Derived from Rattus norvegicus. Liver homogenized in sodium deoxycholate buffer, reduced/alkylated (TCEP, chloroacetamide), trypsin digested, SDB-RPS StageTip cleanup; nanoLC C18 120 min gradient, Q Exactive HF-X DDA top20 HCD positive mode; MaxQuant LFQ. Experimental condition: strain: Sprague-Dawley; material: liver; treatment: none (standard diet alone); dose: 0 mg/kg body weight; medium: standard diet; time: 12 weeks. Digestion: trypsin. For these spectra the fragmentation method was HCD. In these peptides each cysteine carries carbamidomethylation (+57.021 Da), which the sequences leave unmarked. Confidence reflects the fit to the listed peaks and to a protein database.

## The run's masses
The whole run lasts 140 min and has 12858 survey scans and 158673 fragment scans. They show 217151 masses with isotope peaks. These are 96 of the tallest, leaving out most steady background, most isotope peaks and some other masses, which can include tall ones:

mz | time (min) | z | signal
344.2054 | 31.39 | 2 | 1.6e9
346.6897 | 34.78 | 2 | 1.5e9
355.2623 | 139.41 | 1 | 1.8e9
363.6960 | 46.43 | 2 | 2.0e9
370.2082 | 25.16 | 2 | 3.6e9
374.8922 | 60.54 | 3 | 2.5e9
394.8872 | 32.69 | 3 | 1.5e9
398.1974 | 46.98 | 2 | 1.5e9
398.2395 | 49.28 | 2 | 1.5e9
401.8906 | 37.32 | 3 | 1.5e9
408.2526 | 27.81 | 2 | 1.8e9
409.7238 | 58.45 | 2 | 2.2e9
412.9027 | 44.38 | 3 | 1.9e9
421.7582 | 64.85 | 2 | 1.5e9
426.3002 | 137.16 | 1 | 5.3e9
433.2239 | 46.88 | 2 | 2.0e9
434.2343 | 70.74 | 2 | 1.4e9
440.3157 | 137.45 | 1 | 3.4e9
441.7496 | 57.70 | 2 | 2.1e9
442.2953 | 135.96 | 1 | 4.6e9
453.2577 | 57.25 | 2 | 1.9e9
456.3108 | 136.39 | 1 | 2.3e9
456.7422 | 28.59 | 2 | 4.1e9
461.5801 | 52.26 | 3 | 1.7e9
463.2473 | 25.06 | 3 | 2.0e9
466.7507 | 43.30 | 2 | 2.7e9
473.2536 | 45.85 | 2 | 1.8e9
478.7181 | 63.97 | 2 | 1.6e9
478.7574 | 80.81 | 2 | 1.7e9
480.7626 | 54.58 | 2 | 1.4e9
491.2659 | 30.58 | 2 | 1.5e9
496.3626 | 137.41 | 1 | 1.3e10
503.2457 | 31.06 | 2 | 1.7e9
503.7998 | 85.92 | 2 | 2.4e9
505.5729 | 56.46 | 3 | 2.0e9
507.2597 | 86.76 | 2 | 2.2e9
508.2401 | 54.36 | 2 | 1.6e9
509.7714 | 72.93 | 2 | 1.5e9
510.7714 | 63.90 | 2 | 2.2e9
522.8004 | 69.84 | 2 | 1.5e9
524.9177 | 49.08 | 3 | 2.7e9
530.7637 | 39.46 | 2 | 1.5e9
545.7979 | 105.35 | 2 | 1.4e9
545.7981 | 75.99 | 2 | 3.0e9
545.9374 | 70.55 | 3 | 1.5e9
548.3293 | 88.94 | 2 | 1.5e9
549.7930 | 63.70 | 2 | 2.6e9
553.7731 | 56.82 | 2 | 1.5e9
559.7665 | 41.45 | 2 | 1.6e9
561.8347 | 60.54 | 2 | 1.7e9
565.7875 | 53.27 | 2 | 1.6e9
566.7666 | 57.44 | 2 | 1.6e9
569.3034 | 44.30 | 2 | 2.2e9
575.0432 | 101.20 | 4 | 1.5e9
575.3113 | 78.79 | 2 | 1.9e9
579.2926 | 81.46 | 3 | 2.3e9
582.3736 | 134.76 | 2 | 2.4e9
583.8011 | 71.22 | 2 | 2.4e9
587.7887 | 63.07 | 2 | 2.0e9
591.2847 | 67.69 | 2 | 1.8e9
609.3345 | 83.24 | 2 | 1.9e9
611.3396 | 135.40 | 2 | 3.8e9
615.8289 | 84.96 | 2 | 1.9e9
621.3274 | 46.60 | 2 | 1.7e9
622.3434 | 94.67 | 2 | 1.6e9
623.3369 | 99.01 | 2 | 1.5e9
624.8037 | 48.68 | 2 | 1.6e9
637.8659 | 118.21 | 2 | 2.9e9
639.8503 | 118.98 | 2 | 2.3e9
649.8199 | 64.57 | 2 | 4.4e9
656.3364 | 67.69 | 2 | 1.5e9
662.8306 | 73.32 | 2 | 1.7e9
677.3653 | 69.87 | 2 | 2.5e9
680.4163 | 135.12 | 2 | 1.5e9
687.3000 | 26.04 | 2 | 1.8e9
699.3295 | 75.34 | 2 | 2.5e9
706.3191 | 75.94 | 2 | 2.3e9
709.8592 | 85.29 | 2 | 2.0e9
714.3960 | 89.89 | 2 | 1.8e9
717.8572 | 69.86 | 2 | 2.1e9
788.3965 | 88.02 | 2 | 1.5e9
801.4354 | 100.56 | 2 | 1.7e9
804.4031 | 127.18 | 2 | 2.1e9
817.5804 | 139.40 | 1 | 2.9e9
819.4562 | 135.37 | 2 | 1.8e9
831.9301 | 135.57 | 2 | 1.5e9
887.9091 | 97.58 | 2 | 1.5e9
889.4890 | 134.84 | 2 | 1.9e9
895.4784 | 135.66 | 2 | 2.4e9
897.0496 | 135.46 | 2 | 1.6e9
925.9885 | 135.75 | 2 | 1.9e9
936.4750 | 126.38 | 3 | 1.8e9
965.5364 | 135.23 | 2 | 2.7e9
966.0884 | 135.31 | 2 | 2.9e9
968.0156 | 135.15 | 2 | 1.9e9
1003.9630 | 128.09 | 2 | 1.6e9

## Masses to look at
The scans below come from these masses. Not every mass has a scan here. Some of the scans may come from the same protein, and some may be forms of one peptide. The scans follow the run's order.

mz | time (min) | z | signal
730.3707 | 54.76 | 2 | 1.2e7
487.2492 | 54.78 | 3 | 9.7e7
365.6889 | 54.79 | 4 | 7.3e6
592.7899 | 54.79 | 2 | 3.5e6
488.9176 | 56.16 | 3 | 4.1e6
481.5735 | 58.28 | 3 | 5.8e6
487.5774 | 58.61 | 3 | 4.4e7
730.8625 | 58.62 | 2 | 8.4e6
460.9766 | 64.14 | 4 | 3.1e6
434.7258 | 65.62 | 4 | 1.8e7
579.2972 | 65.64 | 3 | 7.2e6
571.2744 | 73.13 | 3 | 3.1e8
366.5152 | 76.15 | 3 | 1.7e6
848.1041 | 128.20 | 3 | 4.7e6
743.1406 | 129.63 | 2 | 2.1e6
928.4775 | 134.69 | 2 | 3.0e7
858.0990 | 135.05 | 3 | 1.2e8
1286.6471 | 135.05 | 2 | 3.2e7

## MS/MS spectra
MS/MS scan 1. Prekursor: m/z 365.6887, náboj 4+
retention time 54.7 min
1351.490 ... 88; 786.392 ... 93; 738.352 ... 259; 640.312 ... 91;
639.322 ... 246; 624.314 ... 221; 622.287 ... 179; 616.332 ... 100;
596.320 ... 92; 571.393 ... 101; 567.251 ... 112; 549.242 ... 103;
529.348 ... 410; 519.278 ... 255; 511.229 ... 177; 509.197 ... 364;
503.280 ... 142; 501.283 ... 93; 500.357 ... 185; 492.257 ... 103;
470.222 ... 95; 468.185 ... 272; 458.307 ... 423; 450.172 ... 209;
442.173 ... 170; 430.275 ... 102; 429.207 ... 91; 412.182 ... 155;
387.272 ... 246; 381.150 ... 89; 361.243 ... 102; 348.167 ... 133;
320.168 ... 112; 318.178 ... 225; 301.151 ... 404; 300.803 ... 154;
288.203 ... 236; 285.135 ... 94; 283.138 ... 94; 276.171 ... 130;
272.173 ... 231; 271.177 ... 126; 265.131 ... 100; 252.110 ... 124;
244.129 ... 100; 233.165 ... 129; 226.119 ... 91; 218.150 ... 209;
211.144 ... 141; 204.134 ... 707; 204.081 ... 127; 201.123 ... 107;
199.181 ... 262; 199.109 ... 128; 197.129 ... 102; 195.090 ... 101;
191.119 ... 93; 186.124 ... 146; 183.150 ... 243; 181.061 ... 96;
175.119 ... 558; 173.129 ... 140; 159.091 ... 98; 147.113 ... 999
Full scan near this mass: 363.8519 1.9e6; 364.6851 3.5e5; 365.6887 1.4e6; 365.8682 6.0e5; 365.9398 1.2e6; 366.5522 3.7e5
Fragment ions: y1 +K 147.113, y2 +G 204.134, y3 +N 318.178, b2 +FK 276.171, b5 +PEH 639.322, b5++ 320.168, b6 +F 786.392, y2-H2O 186.124, y3-NH3 301.151, y4-H2O 429.207, internal KPEH 492.257, internal PEHF 511.229, internal PEHFL 624.314, internal PEHFLN 738.352
Suggested sequence: FKPEHFLNENGK
Conf.: almost certain
From: Cytochrome P450 2E1 (Cyp2e1, P05182)
Probable co-eluting peptide: HGGESVAAVLR [z=3] - y1 175.119, b3 252.110, y2 288.203, b4 381.150, y3 387.272, y4 458.307, b5 468.185, y5 529.348, b6 567.251

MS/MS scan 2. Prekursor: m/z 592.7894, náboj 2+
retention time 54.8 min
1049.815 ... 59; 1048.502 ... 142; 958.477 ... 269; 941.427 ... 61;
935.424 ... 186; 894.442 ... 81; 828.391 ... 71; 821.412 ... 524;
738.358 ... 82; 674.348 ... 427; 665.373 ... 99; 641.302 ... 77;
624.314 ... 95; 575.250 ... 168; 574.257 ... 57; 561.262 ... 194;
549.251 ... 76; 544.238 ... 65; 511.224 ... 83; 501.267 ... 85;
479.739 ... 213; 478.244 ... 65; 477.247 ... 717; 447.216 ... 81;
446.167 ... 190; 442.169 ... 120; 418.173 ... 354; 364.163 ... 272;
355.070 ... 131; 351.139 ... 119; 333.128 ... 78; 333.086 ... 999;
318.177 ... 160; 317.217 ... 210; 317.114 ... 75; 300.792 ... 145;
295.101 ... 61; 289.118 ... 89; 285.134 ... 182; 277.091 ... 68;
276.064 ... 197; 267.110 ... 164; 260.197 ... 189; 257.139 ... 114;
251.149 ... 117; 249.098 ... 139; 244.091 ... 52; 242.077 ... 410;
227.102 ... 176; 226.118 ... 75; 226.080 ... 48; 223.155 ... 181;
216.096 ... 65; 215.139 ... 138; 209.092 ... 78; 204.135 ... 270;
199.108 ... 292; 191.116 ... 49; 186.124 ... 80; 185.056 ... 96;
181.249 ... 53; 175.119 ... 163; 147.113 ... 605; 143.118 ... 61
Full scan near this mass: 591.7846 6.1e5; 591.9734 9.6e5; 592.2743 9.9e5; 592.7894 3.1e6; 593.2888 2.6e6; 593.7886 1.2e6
Relative to scan 1, the neutral mass is about 275.16 Da lighter. Shared peaks include scan 1's y1, y2 and y3. Moved by the same mass: scan 1's b5 to 364.163 (b3 here), b6 to 511.224 (b4 here).
Fragment ions: y1 +K 147.113, y2 +G 204.135, y3 +N 318.177, y4 +E 447.216, y5 +N 561.262, y6 +L 674.348, y7 +F 821.412, y8 +H 958.477, y8++ 479.739, b2 +PE 227.102, b3 +H 364.163, b4 +F 511.224, b5 +L 624.314, b6 +N 738.358, y2-H2O 186.124, y5-NH3 544.238, b2-H2O 209.092, a2 199.108
Suggested sequence: PEHFLNENGK
Conf.: almost certain
From: Cytochrome P450 2E1 (Cyp2e1, P05182)

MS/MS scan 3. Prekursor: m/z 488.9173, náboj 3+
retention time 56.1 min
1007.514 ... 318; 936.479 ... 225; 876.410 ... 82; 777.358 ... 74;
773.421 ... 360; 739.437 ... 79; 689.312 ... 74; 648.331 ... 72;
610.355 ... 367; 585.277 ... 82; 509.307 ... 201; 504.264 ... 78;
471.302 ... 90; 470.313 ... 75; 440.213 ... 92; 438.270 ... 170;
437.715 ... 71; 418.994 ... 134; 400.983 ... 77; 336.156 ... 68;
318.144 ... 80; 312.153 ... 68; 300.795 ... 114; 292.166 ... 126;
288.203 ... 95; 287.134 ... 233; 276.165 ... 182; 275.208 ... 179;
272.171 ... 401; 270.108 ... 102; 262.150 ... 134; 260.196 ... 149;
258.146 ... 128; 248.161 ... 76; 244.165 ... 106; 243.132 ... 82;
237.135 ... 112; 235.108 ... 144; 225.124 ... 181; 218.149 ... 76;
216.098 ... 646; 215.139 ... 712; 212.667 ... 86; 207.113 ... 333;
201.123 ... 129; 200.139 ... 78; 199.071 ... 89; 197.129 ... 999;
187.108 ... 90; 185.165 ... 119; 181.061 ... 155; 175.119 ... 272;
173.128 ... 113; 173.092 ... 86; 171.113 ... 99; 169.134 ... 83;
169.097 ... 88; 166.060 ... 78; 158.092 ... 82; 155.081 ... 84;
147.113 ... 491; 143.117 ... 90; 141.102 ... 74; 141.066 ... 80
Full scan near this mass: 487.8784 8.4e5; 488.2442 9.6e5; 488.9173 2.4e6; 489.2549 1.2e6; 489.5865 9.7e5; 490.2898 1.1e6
Fragment ions: y1 +K 147.113, y2 +K 275.208, y3 +Y 438.270, y4 +A 509.307, y5 +T 610.355, y6 +Y 773.421, y7 +Y 936.479, y8 +A 1007.514, y8++ 504.264, b2 +EI 243.132, b2-H2O 225.124, b3-H2O 312.153, b4-H2O 440.213, a2 215.139, internal SQA 287.134, internal YTA-H2O 318.144, internal YTA 336.156
Suggested sequence: EISQAYYTAYKK
Conf.: almost certain
From: Annexin A3 (Anxa3, P14669)

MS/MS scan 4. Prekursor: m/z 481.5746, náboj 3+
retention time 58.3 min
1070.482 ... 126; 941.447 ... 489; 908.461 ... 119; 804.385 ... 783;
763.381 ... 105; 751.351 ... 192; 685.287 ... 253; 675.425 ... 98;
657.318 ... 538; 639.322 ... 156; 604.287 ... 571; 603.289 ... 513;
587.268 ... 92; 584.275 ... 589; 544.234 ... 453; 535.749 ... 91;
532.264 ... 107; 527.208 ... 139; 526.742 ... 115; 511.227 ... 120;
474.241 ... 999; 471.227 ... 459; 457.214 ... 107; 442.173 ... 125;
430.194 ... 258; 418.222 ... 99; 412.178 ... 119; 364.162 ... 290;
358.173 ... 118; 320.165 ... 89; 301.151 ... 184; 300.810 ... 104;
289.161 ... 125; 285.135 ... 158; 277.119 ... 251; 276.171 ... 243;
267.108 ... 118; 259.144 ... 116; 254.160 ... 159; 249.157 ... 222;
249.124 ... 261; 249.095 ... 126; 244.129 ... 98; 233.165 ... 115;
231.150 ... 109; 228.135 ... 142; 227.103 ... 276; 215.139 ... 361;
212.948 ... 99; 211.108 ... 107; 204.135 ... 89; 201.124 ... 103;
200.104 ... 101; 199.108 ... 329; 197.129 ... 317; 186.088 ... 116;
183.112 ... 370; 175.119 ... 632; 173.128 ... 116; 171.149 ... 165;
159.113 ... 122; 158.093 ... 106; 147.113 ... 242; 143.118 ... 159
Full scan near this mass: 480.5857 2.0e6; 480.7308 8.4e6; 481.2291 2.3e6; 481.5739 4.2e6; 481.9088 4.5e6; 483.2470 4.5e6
Relative to scan 1, the neutral mass is about 17.02 Da lighter. Recurring here: scan 1's b2, b5, b5++, y1 and y2. Shifted by that mass: that scan's y3 to 301.151.
Fragment ions: y1 +K 147.113, y2 +G 204.135, y3 +N(-nh3) 301.151, y4 +E 430.194, y5 +N 544.234, y6 +L 657.318, y7 +F 804.385, y8 +H 941.447, y8++ 471.227, y9 +E 1070.482, y9++ 535.749, y10++ +P 584.275, b2 +FK 276.171, b5 +PEH 639.322, b5++ 320.165, y4-H2O 412.178, y5-NH3 527.208, y9-H2O++ 526.742, b2-NH3 259.144, internal PEH 364.162, internal PEHF 511.227
Suggested sequence: FKPEHFLNEN(-nh3)GK
Conf.: more likely than not
From: Cytochrome P450 2E1 (Cyp2e1, P05182), if the peptide is right

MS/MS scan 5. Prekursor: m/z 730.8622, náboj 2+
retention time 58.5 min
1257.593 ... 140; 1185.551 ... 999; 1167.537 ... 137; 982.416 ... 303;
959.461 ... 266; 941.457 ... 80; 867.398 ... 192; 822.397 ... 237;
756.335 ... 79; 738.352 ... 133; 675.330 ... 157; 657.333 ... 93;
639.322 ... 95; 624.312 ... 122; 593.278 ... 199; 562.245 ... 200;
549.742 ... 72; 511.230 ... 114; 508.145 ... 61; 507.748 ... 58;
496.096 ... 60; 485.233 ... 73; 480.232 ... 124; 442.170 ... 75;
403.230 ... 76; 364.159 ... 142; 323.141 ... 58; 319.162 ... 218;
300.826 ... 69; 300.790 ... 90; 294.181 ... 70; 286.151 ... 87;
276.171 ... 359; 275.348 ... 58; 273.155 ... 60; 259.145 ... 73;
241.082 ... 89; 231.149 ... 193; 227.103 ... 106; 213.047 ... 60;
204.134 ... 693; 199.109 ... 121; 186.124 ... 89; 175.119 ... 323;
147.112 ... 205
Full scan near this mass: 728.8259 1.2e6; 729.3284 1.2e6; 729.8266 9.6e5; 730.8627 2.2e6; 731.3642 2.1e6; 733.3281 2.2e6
Relative to scan 1, the neutral mass is about 0.98 Da heavier. Shared peaks include scan 1's b2, b5, y1 and y2. Moved by the same mass: scan 1's y3 to 319.162.
Fragment ions: y1 +K 147.112, y2 +G 204.134, y3 +N(deam) 319.162, y5 +NE 562.245, y6 +L 675.330, y7 +F 822.397, y8 +H 959.461, y8++ 480.232, y10 +PE 1185.551, y10++ 593.278, y11++ +K 657.333, b2 +FK 276.171, b5 +PEH 639.322, b10 1257.593, y2-H2O 186.124, y10-H2O 1167.537, b2-NH3 259.145, b4-NH3 485.233, internal PE-CO 199.109, internal PE 227.103, internal PEH 364.159, internal PEHF 511.230, internal PEHFL 624.312, internal PEHFLN 738.352
Suggested sequence: FKPEHFLNEN(deam)GK
Conf.: almost certain
From: Cytochrome P450 2E1 (Cyp2e1, P05182)

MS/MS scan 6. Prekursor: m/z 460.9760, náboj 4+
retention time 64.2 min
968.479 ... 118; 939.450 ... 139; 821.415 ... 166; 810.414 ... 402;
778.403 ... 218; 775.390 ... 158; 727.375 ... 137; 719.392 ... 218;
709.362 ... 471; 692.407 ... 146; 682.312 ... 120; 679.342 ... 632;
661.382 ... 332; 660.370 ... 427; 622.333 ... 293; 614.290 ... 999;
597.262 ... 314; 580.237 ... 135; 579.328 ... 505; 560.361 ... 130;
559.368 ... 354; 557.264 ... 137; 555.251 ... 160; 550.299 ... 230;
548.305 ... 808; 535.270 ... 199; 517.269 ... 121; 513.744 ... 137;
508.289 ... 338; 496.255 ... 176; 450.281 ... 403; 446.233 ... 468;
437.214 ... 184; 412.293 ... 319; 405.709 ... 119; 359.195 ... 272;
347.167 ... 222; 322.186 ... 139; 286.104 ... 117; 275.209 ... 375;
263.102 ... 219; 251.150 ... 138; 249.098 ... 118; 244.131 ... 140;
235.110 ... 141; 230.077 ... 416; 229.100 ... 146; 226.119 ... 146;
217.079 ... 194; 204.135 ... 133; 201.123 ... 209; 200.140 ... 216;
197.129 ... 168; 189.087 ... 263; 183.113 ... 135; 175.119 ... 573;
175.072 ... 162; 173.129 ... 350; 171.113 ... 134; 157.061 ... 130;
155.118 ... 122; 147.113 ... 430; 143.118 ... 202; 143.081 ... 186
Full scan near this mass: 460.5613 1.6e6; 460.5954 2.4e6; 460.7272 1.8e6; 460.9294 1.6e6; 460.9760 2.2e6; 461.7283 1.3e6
Fragment ions: y1 +K 147.113, y3 +FR 450.281, y5 +GD 622.333, y6 +S 709.362, y7 +T 810.414, y7++ 405.709, y8 +E 939.450, y9++ +S 513.744, y10++ +S 557.264, b5 614.290, b6 +I 727.375, b5-NH3 597.262, a2 200.140
Suggested sequence: NLRDDISSETSGDFRK isolated at M+1
Conf.: almost certain
From: Annexin A3 (Anxa3, P14669)

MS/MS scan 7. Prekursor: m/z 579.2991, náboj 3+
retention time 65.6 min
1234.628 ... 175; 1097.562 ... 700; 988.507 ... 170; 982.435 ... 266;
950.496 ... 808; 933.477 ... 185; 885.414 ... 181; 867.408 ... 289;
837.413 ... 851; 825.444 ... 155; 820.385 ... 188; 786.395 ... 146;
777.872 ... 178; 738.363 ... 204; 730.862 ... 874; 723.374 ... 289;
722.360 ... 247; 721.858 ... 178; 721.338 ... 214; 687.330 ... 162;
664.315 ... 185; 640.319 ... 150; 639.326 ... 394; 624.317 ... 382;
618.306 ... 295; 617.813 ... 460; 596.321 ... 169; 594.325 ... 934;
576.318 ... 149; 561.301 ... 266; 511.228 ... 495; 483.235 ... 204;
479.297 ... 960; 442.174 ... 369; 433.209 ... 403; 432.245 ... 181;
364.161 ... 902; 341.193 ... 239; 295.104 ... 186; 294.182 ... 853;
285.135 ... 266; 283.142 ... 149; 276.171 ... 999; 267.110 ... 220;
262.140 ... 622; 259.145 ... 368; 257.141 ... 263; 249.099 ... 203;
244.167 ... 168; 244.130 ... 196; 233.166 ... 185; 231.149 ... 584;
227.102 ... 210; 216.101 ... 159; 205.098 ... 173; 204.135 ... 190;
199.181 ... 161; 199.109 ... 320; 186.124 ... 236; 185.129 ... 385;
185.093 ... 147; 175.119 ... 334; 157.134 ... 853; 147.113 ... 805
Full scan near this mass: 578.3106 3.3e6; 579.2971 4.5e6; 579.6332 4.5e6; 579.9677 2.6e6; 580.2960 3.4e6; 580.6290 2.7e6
Compared with scan 5, the neutral mass is about 275.17 Da heavier. Recurring here: that scan's b2, b5 and y1. Shifted by that mass: scan 5's y2 to 479.297 (y4 here), y3 to 594.325 (y5 here), y5 to 837.413 (y7 here), y6 to 950.496 (y8 here), y7 to 1097.562 (y9 here).
Fragment ions: y1 +K 147.113, y2 +F 294.182, y4 +GK 479.297, y5 +N(deam) 594.325, y6 +E 723.374, y7 +N 837.413, y8 +L 950.496, y9 +F 1097.562, y10 +H 1234.628, y10++ 617.813, y12++ +PE 730.862, b2 +FK 276.171, b5 +PEH 639.326, b6 +F 786.395, b12++ 721.858, y7-NH3 820.385, y8-NH3 933.477, b2-NH3 259.145, internal GK 186.124, internal PE-CO 199.109, internal PE 227.102, internal EH-H2O 249.099, internal HF-CO 257.141, internal EH 267.110, internal HF 285.135, internal PEH 364.161, internal PEHF 511.228, internal PEHFL 624.317, internal PEHFLN 738.363, b12++ iso1 722.360
Suggested sequence: FKPEHFLNEN(deam)GKFK
Conf.: almost certain
From: Cytochrome P450 2E1 (Cyp2e1, P05182)

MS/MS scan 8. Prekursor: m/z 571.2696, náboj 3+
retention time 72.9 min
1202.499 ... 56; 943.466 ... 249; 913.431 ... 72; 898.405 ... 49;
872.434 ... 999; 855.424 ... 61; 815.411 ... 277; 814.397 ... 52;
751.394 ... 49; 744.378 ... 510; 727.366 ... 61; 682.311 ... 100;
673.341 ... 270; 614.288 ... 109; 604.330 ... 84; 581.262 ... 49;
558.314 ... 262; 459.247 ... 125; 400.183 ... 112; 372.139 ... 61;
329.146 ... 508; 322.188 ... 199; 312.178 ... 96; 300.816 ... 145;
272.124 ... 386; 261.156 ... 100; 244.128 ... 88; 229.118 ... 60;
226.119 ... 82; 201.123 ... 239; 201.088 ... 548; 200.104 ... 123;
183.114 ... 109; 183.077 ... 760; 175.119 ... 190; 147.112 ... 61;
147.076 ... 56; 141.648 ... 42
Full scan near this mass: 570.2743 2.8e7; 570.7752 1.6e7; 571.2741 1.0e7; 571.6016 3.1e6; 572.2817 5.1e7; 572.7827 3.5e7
Fragment ions: y1 +R 175.119, y2 +F 322.188, y5 +SGD 581.262, y6 +T 682.311, y8 +SE 898.405, b5 614.288, b6 +I 727.366, b7 +S 814.397
Suggested sequence: NLRDDISSETSGDFR
Conf.: highly likely
From: Annexin A3 (Anxa3, P14669)

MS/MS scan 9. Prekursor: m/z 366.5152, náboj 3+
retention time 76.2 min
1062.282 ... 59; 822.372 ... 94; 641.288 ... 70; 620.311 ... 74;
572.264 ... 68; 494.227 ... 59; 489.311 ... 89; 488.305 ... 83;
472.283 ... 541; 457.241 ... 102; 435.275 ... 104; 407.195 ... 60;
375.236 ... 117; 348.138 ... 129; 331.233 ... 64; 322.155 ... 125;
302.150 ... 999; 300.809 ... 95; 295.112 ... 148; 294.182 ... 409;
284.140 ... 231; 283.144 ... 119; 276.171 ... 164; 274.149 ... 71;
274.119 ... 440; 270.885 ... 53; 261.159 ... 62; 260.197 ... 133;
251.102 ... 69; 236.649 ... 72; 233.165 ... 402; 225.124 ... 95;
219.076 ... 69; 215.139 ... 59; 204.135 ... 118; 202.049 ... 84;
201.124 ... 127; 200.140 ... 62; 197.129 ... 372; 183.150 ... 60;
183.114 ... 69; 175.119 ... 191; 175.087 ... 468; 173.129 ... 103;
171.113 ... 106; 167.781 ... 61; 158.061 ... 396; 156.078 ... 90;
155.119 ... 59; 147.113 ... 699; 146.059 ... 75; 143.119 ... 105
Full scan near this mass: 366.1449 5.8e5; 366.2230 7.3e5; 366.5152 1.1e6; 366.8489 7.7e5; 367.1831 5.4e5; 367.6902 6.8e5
Fragment ions: y1 +K 147.113, y2 +F 294.182, y3 +Y 457.241, y4 +D 572.264, y6 +YS 822.372, b2 +FK 276.171, b5 +YSD 641.288
Suggested sequence: FKYSDYFK
Conf.: almost certain
From: Cytochrome P450 2E1 (Cyp2e1, P05182)

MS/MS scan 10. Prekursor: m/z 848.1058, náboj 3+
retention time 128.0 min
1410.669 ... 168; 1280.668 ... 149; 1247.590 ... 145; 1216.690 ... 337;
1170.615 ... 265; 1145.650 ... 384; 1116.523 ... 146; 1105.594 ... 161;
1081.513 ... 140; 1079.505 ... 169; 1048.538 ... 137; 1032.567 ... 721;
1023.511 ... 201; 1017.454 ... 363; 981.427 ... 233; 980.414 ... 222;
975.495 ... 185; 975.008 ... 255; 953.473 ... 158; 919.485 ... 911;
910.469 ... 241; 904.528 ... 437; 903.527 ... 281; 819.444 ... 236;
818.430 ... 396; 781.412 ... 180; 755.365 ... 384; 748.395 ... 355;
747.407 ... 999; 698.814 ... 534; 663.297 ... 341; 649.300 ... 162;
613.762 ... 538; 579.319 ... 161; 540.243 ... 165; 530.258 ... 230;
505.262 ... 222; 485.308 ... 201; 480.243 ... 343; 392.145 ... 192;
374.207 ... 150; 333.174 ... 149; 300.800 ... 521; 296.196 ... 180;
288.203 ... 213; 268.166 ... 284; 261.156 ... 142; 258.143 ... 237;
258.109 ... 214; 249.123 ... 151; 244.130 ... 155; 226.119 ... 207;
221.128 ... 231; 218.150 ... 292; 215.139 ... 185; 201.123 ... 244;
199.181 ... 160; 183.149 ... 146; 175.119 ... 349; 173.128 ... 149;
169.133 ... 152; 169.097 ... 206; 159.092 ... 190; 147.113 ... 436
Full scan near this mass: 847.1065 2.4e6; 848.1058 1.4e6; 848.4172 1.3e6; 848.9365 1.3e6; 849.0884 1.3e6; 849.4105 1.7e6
Fragment ions: y1 +K 147.113, y2 +A 218.150, y3 +D 333.174, y4 +F 480.243, y5 +V 579.319, y7 +PA 747.407, y7++ 374.207, y8 +A 818.430, y9 +T 919.485, y10 +I 1032.567, y11 +L 1145.650, y12 +A 1216.690, b9 980.414, b10 +V 1079.505, b10++ 540.243, b11++ +M(ox) 613.762, b12++ +V 663.297, b13++ +A 698.814, b14++ +L 755.365, y2-NH3 201.123, a3 258.143, internal AP 169.097, internal IT 215.139, internal PAV 268.166, internal PAVFD 530.258
Suggested sequence: GDLSGHFEHVM(ox)VALITAPAVFDAK isolated at M+1
Conf.: highly likely
From: Annexin A3 (Anxa3, P14669)

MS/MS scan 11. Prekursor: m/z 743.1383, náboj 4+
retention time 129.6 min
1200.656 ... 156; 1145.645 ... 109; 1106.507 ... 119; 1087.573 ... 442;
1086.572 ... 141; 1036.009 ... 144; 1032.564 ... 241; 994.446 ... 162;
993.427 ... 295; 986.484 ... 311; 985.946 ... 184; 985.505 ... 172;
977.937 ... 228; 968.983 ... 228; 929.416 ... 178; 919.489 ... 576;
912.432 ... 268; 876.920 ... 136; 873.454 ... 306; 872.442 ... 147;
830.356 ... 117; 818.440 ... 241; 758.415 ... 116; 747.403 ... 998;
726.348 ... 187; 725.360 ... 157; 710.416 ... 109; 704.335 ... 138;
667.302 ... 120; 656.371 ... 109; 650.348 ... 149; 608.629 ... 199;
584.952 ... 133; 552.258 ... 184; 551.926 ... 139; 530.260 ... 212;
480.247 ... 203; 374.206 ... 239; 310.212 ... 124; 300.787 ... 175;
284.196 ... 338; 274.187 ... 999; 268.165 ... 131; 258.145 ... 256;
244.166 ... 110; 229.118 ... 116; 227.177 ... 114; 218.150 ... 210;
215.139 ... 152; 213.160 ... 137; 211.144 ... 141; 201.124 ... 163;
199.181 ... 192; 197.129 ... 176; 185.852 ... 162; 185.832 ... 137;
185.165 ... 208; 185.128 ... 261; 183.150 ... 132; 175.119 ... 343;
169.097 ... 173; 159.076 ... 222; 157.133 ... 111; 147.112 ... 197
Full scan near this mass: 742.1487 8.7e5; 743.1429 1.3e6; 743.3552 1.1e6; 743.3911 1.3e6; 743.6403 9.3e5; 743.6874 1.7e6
Fragment ions: y1 +K 147.112, y2 +A 218.150, y4 +FD 480.247, y6 +AV 650.348, y7 +P 747.403, y7++ 374.206, y8 +A 818.440, y9 +T 919.489, y10 +I 1032.564, y11 +L 1145.645, b13++ 704.335, b15+++ +VM(ox) 551.926, b16++ +V 876.920, b16+++ 584.952, b17++ +A 912.432, b17+++ 608.629, b18++ +L 968.983, y2-NH3 201.124, a2 159.076, internal LSG 258.145, internal PAV 268.165, internal VAL 284.196, internal PAVFD 530.260, b15+++ iso1 552.258
Suggested sequence: ADLKGDLSGHFEHVM(ox)VALITAPAVFDAK isolated at M+1
Conf.: highly likely
From: Annexin A3 (Anxa3, P14669)

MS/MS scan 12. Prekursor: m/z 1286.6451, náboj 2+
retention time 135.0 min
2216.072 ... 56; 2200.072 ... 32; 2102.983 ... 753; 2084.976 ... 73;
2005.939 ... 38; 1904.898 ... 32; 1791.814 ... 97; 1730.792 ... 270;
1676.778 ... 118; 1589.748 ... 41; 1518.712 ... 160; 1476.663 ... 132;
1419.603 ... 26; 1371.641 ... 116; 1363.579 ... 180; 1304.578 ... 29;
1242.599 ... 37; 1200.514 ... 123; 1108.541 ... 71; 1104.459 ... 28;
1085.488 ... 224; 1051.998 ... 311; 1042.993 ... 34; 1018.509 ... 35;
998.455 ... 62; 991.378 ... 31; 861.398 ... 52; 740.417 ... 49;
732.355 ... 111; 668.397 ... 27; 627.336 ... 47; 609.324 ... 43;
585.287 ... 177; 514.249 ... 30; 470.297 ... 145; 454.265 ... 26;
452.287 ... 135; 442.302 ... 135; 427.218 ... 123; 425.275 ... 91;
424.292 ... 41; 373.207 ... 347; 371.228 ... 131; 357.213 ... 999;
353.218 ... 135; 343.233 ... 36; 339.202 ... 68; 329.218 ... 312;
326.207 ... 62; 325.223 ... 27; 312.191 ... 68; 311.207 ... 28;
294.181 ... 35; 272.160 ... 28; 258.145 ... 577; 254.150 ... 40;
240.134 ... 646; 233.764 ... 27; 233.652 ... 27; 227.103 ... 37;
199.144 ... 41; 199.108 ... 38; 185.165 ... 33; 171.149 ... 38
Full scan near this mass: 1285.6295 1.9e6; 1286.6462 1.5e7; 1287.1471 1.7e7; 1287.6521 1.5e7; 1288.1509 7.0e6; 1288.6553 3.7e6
Fragment ions: y3 +PEK 373.207, y5 +PD 585.287, y6 +F 732.355, y7 +E 861.398, y8 +H 998.455, y9 +S 1085.488, y10 +D 1200.514, y11 +Y 1363.579, y12 +L 1476.663, y13 +L 1589.748, y14 +S 1676.778, y15 +D 1791.814, y16 +L 1904.898, y17 +T 2005.939, y18 +P 2102.983, y18++ 1051.998, y19 +I 2216.072, y19++ 1108.541, b3 +GTV 258.145, b4 +V 357.213, b5 +I 470.297, b7 +PT 668.397, b20 2200.072, y18-H2O 2084.976, y18-H2O++ 1042.993, b3-H2O 240.134, b4-H2O 339.202, b5-H2O 452.287, a4 329.218, a5 442.302, internal VV-CO 171.149, internal PT 199.108, internal VV 199.144, internal PE 227.103, internal IPT-H2O 294.181, internal IPT 312.191, internal IPTL 425.275, internal PTLD 427.218, internal PTLDS 514.249, internal PTLDSL 627.336
Suggested sequence: GTVVIPTLDSLLYDSHEFPDPEK
Conf.: almost certain
From: Cytochrome P450 2E1 (Cyp2e1, P05182)

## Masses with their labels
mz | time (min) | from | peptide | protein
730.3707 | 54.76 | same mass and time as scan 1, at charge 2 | FKPEHFLNENGK | Cyp2e1
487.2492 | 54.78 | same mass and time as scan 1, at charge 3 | FKPEHFLNENGK | Cyp2e1
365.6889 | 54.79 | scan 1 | FKPEHFLNENGK | Cyp2e1
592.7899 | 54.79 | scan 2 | PEHFLNENGK | Cyp2e1
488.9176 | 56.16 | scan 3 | EISQAYYTAYKK | Anxa3
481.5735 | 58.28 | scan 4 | FKPEHFLNEN(-nh3)GK (uncertain) | Cyp2e1, if the peptide is right
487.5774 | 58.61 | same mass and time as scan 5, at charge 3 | FKPEHFLNEN(deam)GK | Cyp2e1
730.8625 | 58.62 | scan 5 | FKPEHFLNEN(deam)GK | Cyp2e1
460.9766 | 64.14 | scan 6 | NLRDDISSETSGDFRK isolated at M+1 | Anxa3
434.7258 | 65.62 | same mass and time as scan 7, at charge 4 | FKPEHFLNEN(deam)GKFK | Cyp2e1
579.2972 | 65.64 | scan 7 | FKPEHFLNEN(deam)GKFK | Cyp2e1
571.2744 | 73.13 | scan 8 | NLRDDISSETSGDFR | Anxa3
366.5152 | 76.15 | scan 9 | FKYSDYFK | Cyp2e1
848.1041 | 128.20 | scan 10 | GDLSGHFEHVM(ox)VALITAPAVFDAK isolated at M+1 | Anxa3
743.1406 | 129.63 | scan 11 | ADLKGDLSGHFEHVM(ox)VALITAPAVFDAK isolated at M+1 | Anxa3
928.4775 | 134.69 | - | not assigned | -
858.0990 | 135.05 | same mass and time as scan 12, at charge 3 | GTVVIPTLDSLLYDSHEFPDPEK | Cyp2e1
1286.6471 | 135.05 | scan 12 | GTVVIPTLDSLLYDSHEFPDPEK | Cyp2e1

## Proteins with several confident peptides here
- Scans 1, 2, 5, 7, 9 and 12: 5 peptides of Cytochrome P450 2E1 (Cyp2e1, P05182). These scans cover residues 386-428 of its 493 residues. Scan 4 may belong here too.
- Scans 3, 6, 8, 10 and 11: 5 peptides of Annexin A3 (Anxa3, P14669). These scans cover residues 71-98 and 128-155 of its 324 residues.